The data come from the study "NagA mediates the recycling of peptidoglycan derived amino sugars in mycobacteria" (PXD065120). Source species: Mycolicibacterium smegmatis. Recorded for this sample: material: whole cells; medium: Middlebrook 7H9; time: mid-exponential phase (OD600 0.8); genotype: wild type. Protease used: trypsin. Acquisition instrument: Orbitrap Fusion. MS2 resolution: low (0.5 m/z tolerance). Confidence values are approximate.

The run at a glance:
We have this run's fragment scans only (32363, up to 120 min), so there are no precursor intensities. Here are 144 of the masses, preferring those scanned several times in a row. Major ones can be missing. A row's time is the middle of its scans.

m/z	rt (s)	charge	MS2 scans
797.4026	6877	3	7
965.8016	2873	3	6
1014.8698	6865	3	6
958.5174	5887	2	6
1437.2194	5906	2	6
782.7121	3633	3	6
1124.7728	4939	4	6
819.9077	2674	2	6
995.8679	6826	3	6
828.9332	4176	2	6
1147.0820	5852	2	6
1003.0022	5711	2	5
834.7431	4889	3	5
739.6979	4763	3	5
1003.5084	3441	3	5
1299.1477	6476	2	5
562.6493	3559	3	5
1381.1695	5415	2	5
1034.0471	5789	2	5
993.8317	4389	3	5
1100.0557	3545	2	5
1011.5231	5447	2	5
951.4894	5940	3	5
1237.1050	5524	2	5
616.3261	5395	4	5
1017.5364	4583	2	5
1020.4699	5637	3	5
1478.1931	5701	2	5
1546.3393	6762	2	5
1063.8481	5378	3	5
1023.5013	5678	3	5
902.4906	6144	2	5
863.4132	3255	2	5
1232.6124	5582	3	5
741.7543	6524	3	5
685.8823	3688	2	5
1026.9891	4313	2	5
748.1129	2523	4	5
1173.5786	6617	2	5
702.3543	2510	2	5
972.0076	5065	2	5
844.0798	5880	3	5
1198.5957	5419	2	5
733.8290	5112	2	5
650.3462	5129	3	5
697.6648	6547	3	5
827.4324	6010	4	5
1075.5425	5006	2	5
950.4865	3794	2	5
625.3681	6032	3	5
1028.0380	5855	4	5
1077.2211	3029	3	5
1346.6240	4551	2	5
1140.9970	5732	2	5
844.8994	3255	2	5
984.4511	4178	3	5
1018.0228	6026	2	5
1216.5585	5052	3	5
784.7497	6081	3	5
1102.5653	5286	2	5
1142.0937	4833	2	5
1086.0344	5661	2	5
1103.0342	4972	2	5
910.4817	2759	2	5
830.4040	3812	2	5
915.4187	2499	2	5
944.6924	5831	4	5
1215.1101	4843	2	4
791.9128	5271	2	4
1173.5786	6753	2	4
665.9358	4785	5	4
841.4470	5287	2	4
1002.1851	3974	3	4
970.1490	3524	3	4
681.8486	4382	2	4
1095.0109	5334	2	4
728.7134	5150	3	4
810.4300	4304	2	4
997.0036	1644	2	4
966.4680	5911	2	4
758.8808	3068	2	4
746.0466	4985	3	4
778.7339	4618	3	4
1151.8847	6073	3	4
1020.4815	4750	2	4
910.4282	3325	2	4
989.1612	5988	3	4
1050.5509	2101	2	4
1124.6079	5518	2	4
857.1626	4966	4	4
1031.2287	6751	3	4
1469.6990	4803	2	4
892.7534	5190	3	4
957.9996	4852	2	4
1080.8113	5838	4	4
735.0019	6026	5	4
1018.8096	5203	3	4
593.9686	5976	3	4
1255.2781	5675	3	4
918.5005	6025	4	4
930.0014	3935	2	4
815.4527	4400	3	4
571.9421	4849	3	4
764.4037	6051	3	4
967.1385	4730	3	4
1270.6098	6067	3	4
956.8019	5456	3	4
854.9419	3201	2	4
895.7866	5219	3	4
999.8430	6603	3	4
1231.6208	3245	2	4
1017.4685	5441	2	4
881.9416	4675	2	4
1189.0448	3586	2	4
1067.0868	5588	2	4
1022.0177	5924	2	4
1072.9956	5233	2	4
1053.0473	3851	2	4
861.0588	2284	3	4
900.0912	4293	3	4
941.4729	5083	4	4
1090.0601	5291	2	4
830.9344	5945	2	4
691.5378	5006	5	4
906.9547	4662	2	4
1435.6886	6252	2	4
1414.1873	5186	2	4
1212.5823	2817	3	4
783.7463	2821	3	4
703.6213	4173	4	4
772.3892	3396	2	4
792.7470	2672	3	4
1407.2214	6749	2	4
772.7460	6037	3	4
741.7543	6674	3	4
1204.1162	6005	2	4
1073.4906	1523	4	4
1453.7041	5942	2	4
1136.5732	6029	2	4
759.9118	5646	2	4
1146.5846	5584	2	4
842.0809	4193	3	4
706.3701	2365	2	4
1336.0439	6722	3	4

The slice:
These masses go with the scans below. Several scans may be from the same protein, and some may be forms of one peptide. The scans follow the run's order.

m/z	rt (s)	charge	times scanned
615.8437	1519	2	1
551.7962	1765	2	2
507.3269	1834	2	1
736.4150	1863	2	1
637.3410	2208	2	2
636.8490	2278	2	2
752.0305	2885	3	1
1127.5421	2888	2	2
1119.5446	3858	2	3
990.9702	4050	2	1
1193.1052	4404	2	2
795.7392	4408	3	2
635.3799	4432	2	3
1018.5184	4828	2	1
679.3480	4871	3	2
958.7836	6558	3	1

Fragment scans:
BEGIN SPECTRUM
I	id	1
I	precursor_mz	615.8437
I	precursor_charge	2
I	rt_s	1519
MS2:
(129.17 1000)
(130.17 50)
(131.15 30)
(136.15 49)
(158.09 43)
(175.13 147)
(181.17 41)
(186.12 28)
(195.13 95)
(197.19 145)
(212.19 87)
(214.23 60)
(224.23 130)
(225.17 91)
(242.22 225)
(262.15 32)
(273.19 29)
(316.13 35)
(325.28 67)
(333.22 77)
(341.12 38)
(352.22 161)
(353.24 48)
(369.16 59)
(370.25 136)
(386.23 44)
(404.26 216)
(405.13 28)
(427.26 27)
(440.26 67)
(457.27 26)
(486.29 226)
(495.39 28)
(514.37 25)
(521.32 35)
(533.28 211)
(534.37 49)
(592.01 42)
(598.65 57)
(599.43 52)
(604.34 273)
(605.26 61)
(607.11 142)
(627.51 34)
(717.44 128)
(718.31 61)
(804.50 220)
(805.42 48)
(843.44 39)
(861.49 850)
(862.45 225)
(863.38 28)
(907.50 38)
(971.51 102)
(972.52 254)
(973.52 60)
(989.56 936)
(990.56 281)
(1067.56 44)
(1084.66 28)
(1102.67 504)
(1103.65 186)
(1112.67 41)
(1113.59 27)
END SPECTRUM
Peaks accounted for: 175.13 y1 | 262.15 y2 | 333.22 y3 | 404.26 y4 | 533.28 y5 | 604.34 y6 | 717.44 y7 | 804.50 y8 | 861.49 y9 | 989.56 y10 | 495.39 y10(2+) | 1102.67 y11 | 242.22 b2 | 370.25 b3 | 427.26 b4 | 514.37 b5 | 627.51 b6 | 158.09 y1-NH3 | 316.13 y3-NH3 | 386.23 y4-H2O | 843.44 y9-H2O | 971.51 y10-H2O | 972.52 y10-NH3 | 1084.66 y11-H2O | 224.23 b2-H2O | 352.22 b3-H2O | 214.23 a2 | 486.29 a5 | 607.11 prec-H2O(2+) | 405.13 y4 isotope | 534.37 y5 isotope | 605.26 y6 isotope | 718.31 y7 isotope | 805.42 y8 isotope | 862.45 y9 isotope | 973.52 y10-NH3 isotope | 990.56 y10 isotope | 1103.65 y11 isotope
Candidates:
1. KLQGSLAEAASR: 99%
Source protein: Uncharacterized protein MSMEG_6518/MSMEI_6344 (MSMEG_6518, A0R6E3)

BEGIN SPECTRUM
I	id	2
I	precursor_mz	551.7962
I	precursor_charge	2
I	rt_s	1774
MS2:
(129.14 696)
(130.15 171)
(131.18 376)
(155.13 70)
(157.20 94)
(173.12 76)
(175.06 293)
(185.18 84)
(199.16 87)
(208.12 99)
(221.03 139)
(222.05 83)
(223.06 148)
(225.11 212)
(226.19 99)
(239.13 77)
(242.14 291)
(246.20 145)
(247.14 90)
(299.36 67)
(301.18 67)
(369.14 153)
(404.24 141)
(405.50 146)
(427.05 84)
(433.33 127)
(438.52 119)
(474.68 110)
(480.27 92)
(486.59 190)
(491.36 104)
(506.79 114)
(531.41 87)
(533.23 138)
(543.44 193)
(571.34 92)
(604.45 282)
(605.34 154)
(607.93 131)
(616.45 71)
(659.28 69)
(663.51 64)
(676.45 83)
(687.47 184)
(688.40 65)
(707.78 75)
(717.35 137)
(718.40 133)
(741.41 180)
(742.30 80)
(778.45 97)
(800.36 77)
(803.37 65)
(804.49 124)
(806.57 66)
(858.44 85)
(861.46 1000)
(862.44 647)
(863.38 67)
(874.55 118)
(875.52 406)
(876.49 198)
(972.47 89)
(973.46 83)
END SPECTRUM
Compared with scan 1, the neutral mass is about 128.10 Da lighter. Shared peaks include scan 1's y1, y4, y5, y6, y7, y8 and y9. Moved by the same mass: scan 1's b3 to 242.14 (b2 here), b4 to 299.36 (b3 here).
Peaks accounted for: 175.06 y1 | 404.24 y4 | 533.23 y5 | 604.45 y6 | 717.35 y7 | 804.49 y8 | 861.46 y9 | 242.14 b2 | 299.36 b3 | 157.20 y1-H2O | 972.47 y10-NH3 | 225.11 b2-NH3 | 369.14 b4-NH3 | 862.44 y9 isotope
Candidates:
1. LQGSLAEAASR: 99%
Source protein: Uncharacterized protein MSMEG_6518/MSMEI_6344 (MSMEG_6518, A0R6E3)

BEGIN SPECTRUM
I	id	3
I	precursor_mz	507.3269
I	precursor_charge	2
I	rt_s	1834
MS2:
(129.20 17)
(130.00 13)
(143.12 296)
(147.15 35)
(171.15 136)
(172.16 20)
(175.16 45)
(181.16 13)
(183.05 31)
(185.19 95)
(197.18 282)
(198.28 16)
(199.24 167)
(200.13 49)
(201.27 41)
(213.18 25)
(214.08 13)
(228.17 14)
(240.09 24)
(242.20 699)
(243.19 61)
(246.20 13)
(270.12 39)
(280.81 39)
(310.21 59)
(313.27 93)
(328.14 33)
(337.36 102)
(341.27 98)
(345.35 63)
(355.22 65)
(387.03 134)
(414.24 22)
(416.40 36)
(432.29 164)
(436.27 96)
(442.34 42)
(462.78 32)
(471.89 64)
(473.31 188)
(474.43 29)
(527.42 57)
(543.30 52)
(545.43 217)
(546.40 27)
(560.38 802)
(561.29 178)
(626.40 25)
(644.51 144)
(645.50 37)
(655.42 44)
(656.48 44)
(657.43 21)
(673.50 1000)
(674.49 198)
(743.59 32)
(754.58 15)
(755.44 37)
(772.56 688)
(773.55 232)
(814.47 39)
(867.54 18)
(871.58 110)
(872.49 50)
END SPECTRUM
Peaks accounted for: 147.15 y1 | 416.40 y3 | 473.31 y4 | 560.38 y5 | 280.81 y5(2+) | 673.50 y6 | 337.36 y6(2+) | 772.56 y7 | 387.03 y7(2+) | 871.58 y8 | 471.89 y9(2+) | 143.12 b2 | 242.20 b3 | 341.27 b4 | 867.54 b9 | 543.30 y5-NH3 | 655.42 y6-H2O | 755.44 y7-NH3 | 313.27 a4 | 436.27 b5-H2O or y8(2+) | 474.43 y4 isotope | 561.29 y5 isotope | 674.49 y6 isotope | 773.55 y7 isotope | 872.49 y8 isotope
Candidates:
1. AAVVLSGLRK: 99%
Source protein: Uncharacterized protein MSMEG_6518/MSMEI_6344 (MSMEG_6518, A0R6E3)

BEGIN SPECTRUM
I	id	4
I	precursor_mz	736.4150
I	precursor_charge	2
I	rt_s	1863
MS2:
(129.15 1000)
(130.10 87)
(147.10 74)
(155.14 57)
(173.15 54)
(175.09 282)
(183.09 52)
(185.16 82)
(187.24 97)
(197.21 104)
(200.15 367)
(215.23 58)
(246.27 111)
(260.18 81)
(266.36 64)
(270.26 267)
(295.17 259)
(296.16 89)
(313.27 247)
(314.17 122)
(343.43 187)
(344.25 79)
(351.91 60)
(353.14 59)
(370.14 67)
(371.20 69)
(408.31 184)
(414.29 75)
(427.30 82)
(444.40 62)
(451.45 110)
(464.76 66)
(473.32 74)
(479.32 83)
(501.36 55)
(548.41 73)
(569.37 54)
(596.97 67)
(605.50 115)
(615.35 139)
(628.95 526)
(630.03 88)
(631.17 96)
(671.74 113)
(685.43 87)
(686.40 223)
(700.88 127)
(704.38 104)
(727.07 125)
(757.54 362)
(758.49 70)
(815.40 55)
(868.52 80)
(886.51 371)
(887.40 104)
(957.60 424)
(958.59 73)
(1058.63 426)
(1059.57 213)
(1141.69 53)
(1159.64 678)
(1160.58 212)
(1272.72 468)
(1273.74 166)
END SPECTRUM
Peaks accounted for: 175.09 y1 | 444.40 y4 | 501.36 y5 | 615.35 y6 | 686.40 y7 | 757.54 y8 | 886.51 y9 | 957.60 y10 | 479.32 y10(2+) | 1058.63 y11 | 1159.64 y12 | 1272.72 y13 | 700.88 y14(2+) | 200.15 b2 | 313.27 b3 | 414.29 b4 | 1141.69 b12 | 427.30 y4-NH3 | 868.52 y9-H2O | 183.09 b2-NH3 | 295.17 b3-H2O | 569.37 b6-NH3 | 887.40 y9 isotope | 958.59 y10 isotope | 1059.57 y11 isotope | 1160.58 y12 isotope | 1273.74 y13 isotope
Candidates:
1. AKLTTAEAANGIGVR: 99%
Source protein: Uncharacterized protein MSMEG_6518/MSMEI_6344 (MSMEG_6518, A0R6E3)

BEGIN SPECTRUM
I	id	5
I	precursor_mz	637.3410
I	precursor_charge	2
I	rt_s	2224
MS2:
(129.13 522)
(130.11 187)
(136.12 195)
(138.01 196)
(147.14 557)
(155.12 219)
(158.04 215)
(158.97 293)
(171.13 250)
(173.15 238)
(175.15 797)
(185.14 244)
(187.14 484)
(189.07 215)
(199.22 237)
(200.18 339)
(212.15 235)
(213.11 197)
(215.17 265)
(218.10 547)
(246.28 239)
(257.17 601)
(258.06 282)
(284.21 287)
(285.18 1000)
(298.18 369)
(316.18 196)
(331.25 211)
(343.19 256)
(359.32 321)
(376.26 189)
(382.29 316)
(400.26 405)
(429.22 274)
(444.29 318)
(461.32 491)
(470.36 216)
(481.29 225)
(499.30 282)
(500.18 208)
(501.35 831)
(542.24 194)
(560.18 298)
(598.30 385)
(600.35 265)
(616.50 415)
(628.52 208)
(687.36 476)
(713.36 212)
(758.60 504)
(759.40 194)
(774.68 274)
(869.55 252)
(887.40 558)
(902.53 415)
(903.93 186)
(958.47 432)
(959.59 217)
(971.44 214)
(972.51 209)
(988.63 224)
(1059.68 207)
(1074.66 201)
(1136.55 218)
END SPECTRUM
Against scan 4, this peptide measures about 198.15 Da lighter. Shared peaks include scan 4's y1, y4 and y5.
Peaks accounted for: 175.15 y1 | 331.25 y3 | 444.29 y4 | 501.35 y5 | 616.50 y6 | 687.36 y7 | 758.60 y8 | 887.40 y9 | 958.47 y10 | 1059.68 y11 | 215.17 b2 | 316.18 b3 | 298.18 b3-H2O | 187.14 a2 | 628.52 prec-H2O(2+) | 959.59 y10 isotope
Candidates:
1. LTTAEAAN(deam)GIGVR: 99%
Source protein: Uncharacterized protein MSMEG_6518/MSMEI_6344 (MSMEG_6518, A0R6E3)

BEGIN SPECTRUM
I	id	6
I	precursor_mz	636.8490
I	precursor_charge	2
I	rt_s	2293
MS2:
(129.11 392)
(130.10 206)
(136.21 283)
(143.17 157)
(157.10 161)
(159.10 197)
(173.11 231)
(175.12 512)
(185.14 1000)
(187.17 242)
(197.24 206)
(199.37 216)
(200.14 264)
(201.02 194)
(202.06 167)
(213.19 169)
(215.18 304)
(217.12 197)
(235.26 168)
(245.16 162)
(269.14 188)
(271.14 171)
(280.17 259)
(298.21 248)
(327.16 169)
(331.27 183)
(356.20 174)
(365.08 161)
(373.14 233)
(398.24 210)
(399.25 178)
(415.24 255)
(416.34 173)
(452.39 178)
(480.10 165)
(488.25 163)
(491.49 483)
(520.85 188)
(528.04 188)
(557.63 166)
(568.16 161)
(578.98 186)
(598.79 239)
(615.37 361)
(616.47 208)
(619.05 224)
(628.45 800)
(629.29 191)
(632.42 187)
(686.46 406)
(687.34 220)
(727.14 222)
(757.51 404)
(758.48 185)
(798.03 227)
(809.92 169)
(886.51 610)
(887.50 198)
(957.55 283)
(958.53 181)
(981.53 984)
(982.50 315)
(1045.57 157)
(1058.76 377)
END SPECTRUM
Compared with scan 5, the neutral mass is about 0.98 Da lighter. The peaks in common include scan 5's b2, y1 and y3.
Peaks accounted for: 175.12 y1 | 331.27 y3 | 615.37 y6 | 686.46 y7 | 757.51 y8 | 886.51 y9 | 957.55 y10 | 1058.76 y11 | 215.18 b2 | 157.10 y1-H2O | 197.24 b2-H2O | 298.21 b3-H2O | 981.53 b11-H2O | 187.17 a2 | 488.25 a5 | 687.34 y7 isotope | 758.48 y8 isotope | 887.50 y9 isotope | 958.53 y10 isotope | 982.50 b11-H2O isotope
Candidates:
1. LTTAEAANGIGVR: 99%
Source protein: Uncharacterized protein MSMEG_6518/MSMEI_6344 (MSMEG_6518, A0R6E3)

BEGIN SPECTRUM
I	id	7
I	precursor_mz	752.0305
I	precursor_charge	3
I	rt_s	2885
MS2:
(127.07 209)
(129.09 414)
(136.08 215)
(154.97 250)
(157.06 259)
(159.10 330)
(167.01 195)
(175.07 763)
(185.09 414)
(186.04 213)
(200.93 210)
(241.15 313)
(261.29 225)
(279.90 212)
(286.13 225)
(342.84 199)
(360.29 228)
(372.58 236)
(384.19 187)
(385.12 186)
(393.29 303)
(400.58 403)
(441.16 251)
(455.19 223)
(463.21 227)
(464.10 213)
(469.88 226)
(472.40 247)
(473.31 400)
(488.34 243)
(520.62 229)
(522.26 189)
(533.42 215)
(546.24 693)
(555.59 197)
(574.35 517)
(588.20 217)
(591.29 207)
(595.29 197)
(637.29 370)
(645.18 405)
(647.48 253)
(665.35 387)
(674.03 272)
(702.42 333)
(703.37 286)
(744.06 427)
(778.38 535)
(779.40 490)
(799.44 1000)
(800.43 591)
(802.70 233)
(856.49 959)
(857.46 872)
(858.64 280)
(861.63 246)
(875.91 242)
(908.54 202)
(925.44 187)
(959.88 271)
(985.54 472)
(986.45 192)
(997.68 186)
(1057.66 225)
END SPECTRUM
Peaks accounted for: 175.07 y1 | 360.29 y3 | 473.31 y4 | 574.35 y5 | 702.42 y7 | 799.44 y8 | 856.49 y9 | 985.54 y10 | 778.38 b6 | 925.44 b7 | 463.21 b7(2+) | 286.13 y2-NH3 | 241.15 b2-NH3 | 393.29 a3 | 665.35 b5 or y14(2+) | 136.08 Y immonium | 800.43 y8 isotope | 986.45 y10 isotope
Candidates:
1. TRYDELM(ox)TTAAEGPGATLGQR: 99%
Source protein: Uncharacterized protein MSMEG_6518/MSMEI_6344 (MSMEG_6518, A0R6E3)

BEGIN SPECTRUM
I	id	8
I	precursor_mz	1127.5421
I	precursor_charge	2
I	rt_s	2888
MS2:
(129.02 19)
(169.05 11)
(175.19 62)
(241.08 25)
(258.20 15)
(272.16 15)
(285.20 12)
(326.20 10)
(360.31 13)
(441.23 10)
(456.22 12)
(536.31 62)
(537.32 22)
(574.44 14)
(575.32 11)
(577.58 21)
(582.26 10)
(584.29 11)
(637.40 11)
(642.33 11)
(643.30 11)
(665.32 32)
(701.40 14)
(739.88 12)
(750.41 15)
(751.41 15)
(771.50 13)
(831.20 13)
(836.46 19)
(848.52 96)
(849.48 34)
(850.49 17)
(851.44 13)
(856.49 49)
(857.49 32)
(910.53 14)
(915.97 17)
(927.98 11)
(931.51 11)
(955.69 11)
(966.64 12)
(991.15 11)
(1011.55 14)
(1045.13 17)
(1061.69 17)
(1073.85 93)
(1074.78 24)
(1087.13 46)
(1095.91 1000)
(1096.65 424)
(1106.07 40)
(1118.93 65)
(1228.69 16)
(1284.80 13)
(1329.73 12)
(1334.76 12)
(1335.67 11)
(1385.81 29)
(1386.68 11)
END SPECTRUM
Peaks accounted for: 175.19 y1 | 856.49 y9 | 536.31 b4 | 665.32 b5 | 241.08 b2-NH3 | 537.32 b4 isotope | 857.49 y9 isotope
Candidates:
1. TRYDELM(ox)TTAAEGPGATLGQR: 90%
Source protein: Uncharacterized protein MSMEG_6518/MSMEI_6344 (MSMEG_6518, A0R6E3)

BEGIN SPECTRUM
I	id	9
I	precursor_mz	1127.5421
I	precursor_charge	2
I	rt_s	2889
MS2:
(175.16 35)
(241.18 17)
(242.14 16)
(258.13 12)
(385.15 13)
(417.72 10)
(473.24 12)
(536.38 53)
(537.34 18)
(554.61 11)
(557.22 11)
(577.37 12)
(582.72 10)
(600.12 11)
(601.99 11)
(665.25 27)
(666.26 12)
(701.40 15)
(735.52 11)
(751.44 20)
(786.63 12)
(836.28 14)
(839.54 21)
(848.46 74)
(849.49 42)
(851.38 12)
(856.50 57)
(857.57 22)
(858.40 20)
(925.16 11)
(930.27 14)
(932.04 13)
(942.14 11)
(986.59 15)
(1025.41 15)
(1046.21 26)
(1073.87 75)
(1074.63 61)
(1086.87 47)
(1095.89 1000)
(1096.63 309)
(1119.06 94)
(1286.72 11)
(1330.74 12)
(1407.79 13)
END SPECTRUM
Same precursor as scan 8 and at about the same time. The peaks in common include scan 8's b4, b5, y1 and y9.
Peaks accounted for: 175.16 y1 | 856.50 y9 | 536.38 b4 | 665.25 b5 | 839.54 y9-NH3 | 537.34 b4 isotope | 666.26 b5 isotope | 857.57 y9 isotope
Candidates:
1. TRYDELM(ox)TTAAEGPGATLGQR: 90%
Source protein: Uncharacterized protein MSMEG_6518/MSMEI_6344 (MSMEG_6518, A0R6E3)

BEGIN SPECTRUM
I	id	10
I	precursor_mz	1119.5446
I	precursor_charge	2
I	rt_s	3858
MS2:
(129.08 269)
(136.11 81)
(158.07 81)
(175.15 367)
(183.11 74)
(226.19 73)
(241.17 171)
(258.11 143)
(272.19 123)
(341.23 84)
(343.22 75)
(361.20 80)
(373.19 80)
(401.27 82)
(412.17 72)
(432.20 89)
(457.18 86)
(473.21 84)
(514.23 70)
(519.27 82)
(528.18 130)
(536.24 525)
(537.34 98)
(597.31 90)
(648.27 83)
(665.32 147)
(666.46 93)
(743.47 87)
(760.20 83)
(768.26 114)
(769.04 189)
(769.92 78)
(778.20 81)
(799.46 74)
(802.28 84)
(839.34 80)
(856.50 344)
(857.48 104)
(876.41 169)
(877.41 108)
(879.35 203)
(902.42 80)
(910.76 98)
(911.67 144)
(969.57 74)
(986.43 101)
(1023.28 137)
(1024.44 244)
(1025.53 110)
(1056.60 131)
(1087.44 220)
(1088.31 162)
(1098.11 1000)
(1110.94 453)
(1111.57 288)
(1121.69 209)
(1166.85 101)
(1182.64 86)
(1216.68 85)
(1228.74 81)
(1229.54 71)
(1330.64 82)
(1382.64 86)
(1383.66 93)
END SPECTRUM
Against scan 8, this peptide measures about 15.99 Da lighter. The peaks in common include that scan's b4, b5, y1 and y9.
Peaks accounted for: 175.15 y1 | 473.21 y4 | 799.46 y8 | 856.50 y9 | 1056.60 y11 | 1228.74 y13 | 258.11 b2 | 536.24 b4 | 665.32 b5 | 1111.57 b9 | 1182.64 b10 | 1382.64 b12 | 769.04 b14(2+) | 158.07 y1-NH3 | 343.22 y3-NH3 | 241.17 b2-NH3 | 519.27 b4-NH3 | 648.27 b5-NH3 | 1110.94 prec-H2O(2+) | 136.11 Y immonium | 537.34 b4 isotope | 857.48 y9 isotope | 1229.54 y13 isotope | 1383.66 b12 isotope
Candidates:
1. TRYDELMTTAAEGPGATLGQR: 99%
Source protein: Uncharacterized protein MSMEG_6518/MSMEI_6344 (MSMEG_6518, A0R6E3)

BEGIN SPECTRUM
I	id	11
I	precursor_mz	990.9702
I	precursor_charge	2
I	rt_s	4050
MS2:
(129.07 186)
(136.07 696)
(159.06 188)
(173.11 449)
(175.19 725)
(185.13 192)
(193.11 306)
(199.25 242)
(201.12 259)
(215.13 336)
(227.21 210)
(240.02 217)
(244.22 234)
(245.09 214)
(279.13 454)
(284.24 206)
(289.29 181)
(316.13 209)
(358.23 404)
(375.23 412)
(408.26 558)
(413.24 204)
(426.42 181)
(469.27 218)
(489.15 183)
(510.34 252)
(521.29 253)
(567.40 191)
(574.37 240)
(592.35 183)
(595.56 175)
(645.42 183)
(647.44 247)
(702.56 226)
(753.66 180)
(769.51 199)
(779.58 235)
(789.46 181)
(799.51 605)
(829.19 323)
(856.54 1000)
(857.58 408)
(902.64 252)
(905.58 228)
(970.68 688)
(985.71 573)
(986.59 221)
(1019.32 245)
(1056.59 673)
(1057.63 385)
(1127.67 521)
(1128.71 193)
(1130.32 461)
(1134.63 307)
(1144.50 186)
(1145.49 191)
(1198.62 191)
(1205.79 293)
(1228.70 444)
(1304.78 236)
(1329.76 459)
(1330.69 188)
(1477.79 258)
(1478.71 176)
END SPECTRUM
Compared with scan 10, the neutral mass is about 257.15 Da lighter. Shared peaks include scan 10's y1, y8, y9, y11 and y13. Moved by the same mass: scan 10's b4 to 279.13 (b2 here), b5 to 408.26 (b3 here).
Peaks accounted for: 175.19 y1 | 574.37 y5 | 645.42 y6 | 702.56 y7 | 799.51 y8 | 856.54 y9 | 985.71 y10 | 1056.59 y11 | 1127.67 y12 | 1228.70 y13 | 1329.76 y14 | 279.13 b2 | 408.26 b3 | 521.29 b4 | 857.58 y9 isotope | 986.59 y10 isotope | 1057.63 y11 isotope | 1128.71 y12 isotope | 1330.69 y14 isotope
Candidates:
1. YDELMTTAAEGPGATLGQR: 99%
Source protein: Uncharacterized protein MSMEG_6518/MSMEI_6344 (MSMEG_6518, A0R6E3)

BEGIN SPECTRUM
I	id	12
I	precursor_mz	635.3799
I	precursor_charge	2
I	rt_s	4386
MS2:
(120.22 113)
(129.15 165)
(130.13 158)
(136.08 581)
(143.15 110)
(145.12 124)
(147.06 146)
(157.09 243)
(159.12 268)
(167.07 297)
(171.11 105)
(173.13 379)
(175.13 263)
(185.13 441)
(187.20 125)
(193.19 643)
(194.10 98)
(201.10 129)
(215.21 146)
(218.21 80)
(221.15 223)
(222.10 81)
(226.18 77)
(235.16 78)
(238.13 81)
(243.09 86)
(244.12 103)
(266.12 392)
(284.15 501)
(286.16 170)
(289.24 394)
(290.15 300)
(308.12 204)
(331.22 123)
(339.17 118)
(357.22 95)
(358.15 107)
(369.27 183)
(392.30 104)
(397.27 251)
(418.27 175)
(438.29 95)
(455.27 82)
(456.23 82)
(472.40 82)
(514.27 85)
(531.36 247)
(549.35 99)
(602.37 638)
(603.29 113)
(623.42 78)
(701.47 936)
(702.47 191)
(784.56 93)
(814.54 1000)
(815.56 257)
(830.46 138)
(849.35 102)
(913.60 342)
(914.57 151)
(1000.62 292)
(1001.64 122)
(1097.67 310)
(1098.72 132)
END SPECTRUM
Peaks accounted for: 175.13 y1 | 331.22 y3 | 418.27 y4 | 531.36 y5 | 602.37 y6 | 701.47 y7 | 814.54 y8 | 913.60 y9 | 1000.62 y10 | 1097.67 y11 | 549.35 y11(2+) | 173.13 b2 | 357.22 b4 | 456.23 b5 | 157.09 y1-H2O | 514.27 y5-NH3 | 339.17 b4-H2O | 438.29 b5-H2O | 145.12 a2 | 603.29 y6 isotope | 702.47 y7 isotope | 815.56 y8 isotope | 914.57 y9 isotope | 1001.64 y10 isotope | 1098.72 y11 isotope
Candidates:
1. ATPSVIVALSGVR: 99%
Source protein: Uncharacterized protein MSMEG_6518/MSMEI_6344 (MSMEG_6518, A0R6E3)

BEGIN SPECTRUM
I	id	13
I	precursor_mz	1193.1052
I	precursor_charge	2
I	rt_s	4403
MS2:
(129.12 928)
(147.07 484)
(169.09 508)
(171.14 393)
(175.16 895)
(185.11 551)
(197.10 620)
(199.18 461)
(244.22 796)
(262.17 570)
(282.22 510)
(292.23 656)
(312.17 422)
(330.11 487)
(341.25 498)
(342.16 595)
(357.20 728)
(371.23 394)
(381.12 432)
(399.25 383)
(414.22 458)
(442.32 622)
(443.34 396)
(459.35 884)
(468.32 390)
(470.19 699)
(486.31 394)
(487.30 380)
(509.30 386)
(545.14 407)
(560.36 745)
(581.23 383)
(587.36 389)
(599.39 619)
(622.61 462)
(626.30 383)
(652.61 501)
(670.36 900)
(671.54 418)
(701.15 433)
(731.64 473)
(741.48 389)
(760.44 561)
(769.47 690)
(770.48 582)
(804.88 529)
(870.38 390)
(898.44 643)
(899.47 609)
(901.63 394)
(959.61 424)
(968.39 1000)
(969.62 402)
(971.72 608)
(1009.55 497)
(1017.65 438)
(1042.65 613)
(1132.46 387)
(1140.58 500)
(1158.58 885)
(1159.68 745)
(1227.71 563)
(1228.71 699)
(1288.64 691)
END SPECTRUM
Peaks accounted for: 147.07 y1 | 459.35 y4 | 560.36 y5 | 760.44 y7 | 1158.58 y11 | 244.22 b2 | 357.20 b3 | 470.19 b4 | 599.39 b5 | 670.36 b6 | 769.47 b7 | 898.44 b8 | 1227.71 b11 | 129.12 y1-H2O | 671.54 b6 isotope | 1159.68 y11 isotope
Candidates:
1. KDLIEAVEAEEPATEAETAQIK: 99%
Source protein: Uncharacterized protein MSMEG_6518/MSMEI_6344 (MSMEG_6518, A0R6E3)

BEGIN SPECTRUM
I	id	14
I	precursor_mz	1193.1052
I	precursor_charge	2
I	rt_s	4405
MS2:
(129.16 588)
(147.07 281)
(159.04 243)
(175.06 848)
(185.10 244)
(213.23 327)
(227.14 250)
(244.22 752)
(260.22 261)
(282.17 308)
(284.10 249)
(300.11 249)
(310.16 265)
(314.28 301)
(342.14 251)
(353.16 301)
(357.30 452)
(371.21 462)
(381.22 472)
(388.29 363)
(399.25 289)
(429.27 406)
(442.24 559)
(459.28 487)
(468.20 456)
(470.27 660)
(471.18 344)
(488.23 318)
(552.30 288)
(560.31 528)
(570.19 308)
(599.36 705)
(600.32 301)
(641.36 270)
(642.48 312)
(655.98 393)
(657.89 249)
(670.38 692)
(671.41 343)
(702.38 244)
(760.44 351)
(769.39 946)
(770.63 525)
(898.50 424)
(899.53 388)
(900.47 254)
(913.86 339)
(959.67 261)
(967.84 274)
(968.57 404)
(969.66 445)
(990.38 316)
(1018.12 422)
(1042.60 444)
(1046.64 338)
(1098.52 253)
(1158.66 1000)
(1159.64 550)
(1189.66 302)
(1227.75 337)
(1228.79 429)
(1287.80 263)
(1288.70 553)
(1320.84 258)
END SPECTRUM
Same precursor as scan 13 and at about the same time. The peaks in common include that scan's b7, b8, b11, y1, y4, y5, y7 and y11.
Peaks accounted for: 147.07 y1 | 260.22 y2 | 388.29 y3 | 459.28 y4 | 560.31 y5 | 760.44 y7 | 990.38 y9 | 1158.66 y11 | 1287.80 y12 | 244.22 b2 | 357.30 b3 | 470.27 b4 | 599.36 b5 | 670.38 b6 | 769.39 b7 | 898.50 b8 | 969.66 b9 | 1098.52 b10 | 1227.75 b11 | 129.16 y1-H2O | 227.14 b2-NH3 | 600.32 b5 isotope | 671.41 b6 isotope | 1159.64 y11 isotope
Candidates:
1. KDLIEAVEAEEPATEAETAQIK: 99%
Source protein: Uncharacterized protein MSMEG_6518/MSMEI_6344 (MSMEG_6518, A0R6E3)

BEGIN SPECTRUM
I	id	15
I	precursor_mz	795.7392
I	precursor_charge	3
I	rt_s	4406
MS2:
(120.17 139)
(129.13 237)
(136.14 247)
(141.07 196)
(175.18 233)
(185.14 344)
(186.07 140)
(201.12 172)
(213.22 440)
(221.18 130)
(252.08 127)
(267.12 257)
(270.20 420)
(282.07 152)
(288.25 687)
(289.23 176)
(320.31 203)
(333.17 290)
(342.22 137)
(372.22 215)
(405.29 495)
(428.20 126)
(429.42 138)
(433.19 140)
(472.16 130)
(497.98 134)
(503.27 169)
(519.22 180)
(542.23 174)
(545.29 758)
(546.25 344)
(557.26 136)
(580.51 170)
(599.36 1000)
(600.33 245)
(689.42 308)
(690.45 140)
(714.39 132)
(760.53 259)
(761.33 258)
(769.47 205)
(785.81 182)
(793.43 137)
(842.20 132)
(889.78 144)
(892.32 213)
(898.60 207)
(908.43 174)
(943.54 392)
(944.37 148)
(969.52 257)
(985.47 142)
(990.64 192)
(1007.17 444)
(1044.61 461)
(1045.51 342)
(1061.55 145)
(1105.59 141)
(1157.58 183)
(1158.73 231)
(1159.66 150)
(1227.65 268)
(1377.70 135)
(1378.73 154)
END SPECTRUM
The same neutral mass as scan 13, in a different charge state and at about the same time. The peaks in common include that scan's b5, b7, b8, b11, y7 and y11.
Peaks accounted for: 689.42 y6 | 760.53 y7 | 1061.55 y10 | 1158.73 y11 | 599.36 b5 | 769.47 b7 | 898.60 b8 | 969.52 b9 | 1227.65 b11 | 129.13 y1-H2O | 1377.70 b13-H2O | 1378.73 b13-NH3 | 990.64 y9 or b19-H2O(2+) | 600.33 b5 isotope | 690.45 y6 isotope | 1159.66 y11 isotope
Candidates:
1. KDLIEAVEAEEPATEAETAQIK: 90%
Source protein: Uncharacterized protein MSMEG_6518/MSMEI_6344 (MSMEG_6518, A0R6E3)

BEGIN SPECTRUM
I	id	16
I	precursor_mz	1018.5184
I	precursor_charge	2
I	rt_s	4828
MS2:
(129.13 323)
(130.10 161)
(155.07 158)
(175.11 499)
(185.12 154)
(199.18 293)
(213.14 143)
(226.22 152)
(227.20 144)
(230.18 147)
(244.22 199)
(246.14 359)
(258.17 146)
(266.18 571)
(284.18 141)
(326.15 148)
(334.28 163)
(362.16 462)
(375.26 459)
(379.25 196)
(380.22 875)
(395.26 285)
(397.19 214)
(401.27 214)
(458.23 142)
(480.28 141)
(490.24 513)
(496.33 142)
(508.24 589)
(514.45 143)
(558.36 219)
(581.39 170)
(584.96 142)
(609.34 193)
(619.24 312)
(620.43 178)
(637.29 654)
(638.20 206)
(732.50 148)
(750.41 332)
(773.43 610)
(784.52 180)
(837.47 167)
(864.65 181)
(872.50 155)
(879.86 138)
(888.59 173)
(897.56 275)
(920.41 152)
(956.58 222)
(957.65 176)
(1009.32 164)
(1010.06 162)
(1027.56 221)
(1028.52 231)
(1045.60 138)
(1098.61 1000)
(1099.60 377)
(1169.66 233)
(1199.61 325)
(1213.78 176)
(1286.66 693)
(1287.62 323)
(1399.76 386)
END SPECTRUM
Peaks accounted for: 175.11 y1 | 246.14 y2 | 375.26 y3 | 490.24 y4 | 773.43 y7 | 1098.61 y10 | 1199.61 y11 | 1286.66 y12 | 1399.76 y13 | 897.56 y16(2+) | 380.22 b3 | 508.24 b4 | 637.29 b5 | 750.41 b6 | 837.47 b7 | 362.16 b3-H2O | 619.24 b5-H2O | 732.50 b6-H2O | 920.41 b8-H2O | 480.28 a4 | 609.34 a5 | 888.59 y8 or y16-H2O(2+) | 638.20 b5 isotope | 1099.60 y10 isotope | 1287.62 y12 isotope
Candidates:
1. ELHQEISTPLDAVIDEAR: 99%
Source protein: Mucin (MSMEI_4295, I7GC30)

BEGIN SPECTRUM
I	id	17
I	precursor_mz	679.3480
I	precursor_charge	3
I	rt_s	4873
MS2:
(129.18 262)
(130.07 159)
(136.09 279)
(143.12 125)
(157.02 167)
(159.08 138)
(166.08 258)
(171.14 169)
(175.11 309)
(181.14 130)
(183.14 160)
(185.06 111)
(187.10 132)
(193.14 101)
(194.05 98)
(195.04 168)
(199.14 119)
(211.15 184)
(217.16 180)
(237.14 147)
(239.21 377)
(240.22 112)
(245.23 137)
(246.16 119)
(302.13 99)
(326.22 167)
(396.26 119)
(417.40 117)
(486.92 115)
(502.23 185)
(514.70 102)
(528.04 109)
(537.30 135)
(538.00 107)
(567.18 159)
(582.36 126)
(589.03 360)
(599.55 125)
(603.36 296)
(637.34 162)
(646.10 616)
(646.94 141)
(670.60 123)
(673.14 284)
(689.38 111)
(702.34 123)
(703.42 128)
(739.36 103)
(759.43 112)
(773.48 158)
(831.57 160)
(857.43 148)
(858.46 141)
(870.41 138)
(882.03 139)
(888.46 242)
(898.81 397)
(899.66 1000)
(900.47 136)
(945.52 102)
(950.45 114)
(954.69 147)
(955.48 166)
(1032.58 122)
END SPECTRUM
The same neutral mass as scan 16, at another charge. The peaks in common include that scan's b5, y1 and y7.
Peaks accounted for: 175.11 y1 | 603.36 y5 | 702.34 y6 | 773.48 y7 | 888.46 y8 | 637.34 b5 | 831.57 b15(2+)
Candidates:
1. ELHQEISTPLDAVIDEAR: 99%
Source protein: Mucin (MSMEI_4295, I7GC30)

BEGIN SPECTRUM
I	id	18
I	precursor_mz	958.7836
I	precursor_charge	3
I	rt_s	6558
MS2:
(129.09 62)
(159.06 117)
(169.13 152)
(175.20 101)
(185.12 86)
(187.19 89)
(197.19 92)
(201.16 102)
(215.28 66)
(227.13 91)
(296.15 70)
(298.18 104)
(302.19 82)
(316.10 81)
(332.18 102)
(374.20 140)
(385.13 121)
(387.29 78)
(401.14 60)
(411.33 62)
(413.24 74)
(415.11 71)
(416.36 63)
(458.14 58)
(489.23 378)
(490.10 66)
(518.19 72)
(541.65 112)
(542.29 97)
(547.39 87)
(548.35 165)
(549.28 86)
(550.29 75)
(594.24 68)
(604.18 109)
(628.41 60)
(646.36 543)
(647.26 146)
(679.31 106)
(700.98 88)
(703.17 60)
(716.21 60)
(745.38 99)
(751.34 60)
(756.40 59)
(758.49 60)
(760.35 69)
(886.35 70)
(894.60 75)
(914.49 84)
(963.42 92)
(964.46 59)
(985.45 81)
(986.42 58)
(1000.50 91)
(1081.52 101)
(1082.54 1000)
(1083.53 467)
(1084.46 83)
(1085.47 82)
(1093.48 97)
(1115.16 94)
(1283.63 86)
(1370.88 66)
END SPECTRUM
Peaks accounted for: 175.20 y1 | 374.20 y3 | 489.23 y4 | 302.19 y5(2+) | 1081.52 y9 | 187.19 b2 | 316.10 b3 | 679.31 b6 | 1093.48 b10 | 547.39 b10(2+) | 1370.88 y25-H2O(2+) | 169.13 b2-H2O | 298.18 b3-H2O | 385.13 b4-H2O | 963.42 b9-NH3 | 159.06 a2 | 490.10 y4 isotope | 964.46 b9-NH3 isotope
Candidates:
1. DAESYLGEDITDAVITVPAYFNDAQR picked at isotope +1: 85%
2. other: 15%
Source protein: Chaperone protein DnaK (dnaK, A0QQC8)

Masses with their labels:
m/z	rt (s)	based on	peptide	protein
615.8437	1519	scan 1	KLQGSLAEAASR	MSMEG_6518
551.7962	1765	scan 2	LQGSLAEAASR	MSMEG_6518
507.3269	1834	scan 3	AAVVLSGLRK	MSMEG_6518
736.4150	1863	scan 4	AKLTTAEAANGIGVR	MSMEG_6518
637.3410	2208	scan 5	LTTAEAAN(deam)GIGVR	MSMEG_6518
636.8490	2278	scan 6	LTTAEAANGIGVR	MSMEG_6518
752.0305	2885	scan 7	TRYDELM(ox)TTAAEGPGATLGQR	MSMEG_6518
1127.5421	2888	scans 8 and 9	TRYDELM(ox)TTAAEGPGATLGQR	MSMEG_6518
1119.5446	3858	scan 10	TRYDELMTTAAEGPGATLGQR	MSMEG_6518
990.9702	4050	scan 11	YDELMTTAAEGPGATLGQR	MSMEG_6518
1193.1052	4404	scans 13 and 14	KDLIEAVEAEEPATEAETAQIK	MSMEG_6518
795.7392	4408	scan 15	KDLIEAVEAEEPATEAETAQIK	MSMEG_6518
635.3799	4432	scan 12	ATPSVIVALSGVR	MSMEG_6518
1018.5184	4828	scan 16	ELHQEISTPLDAVIDEAR	Mucin (I7GC30)
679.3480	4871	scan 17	ELHQEISTPLDAVIDEAR	Mucin (I7GC30)
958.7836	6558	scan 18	DAESYLGEDITDAVITVPAYFNDAQR picked at isotope +1	dnaK

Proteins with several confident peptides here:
- Scans 1, 2, 3, 4, 5, 6, 7, 8, 9, 10, 11, 12, 13, 14 and 15: 9 peptides of Uncharacterized protein MSMEG_6518/MSMEI_6344 (MSMEG_6518, A0R6E3). These scans cover residues 21-41, 44-77 and 85-121 of its 129 residues.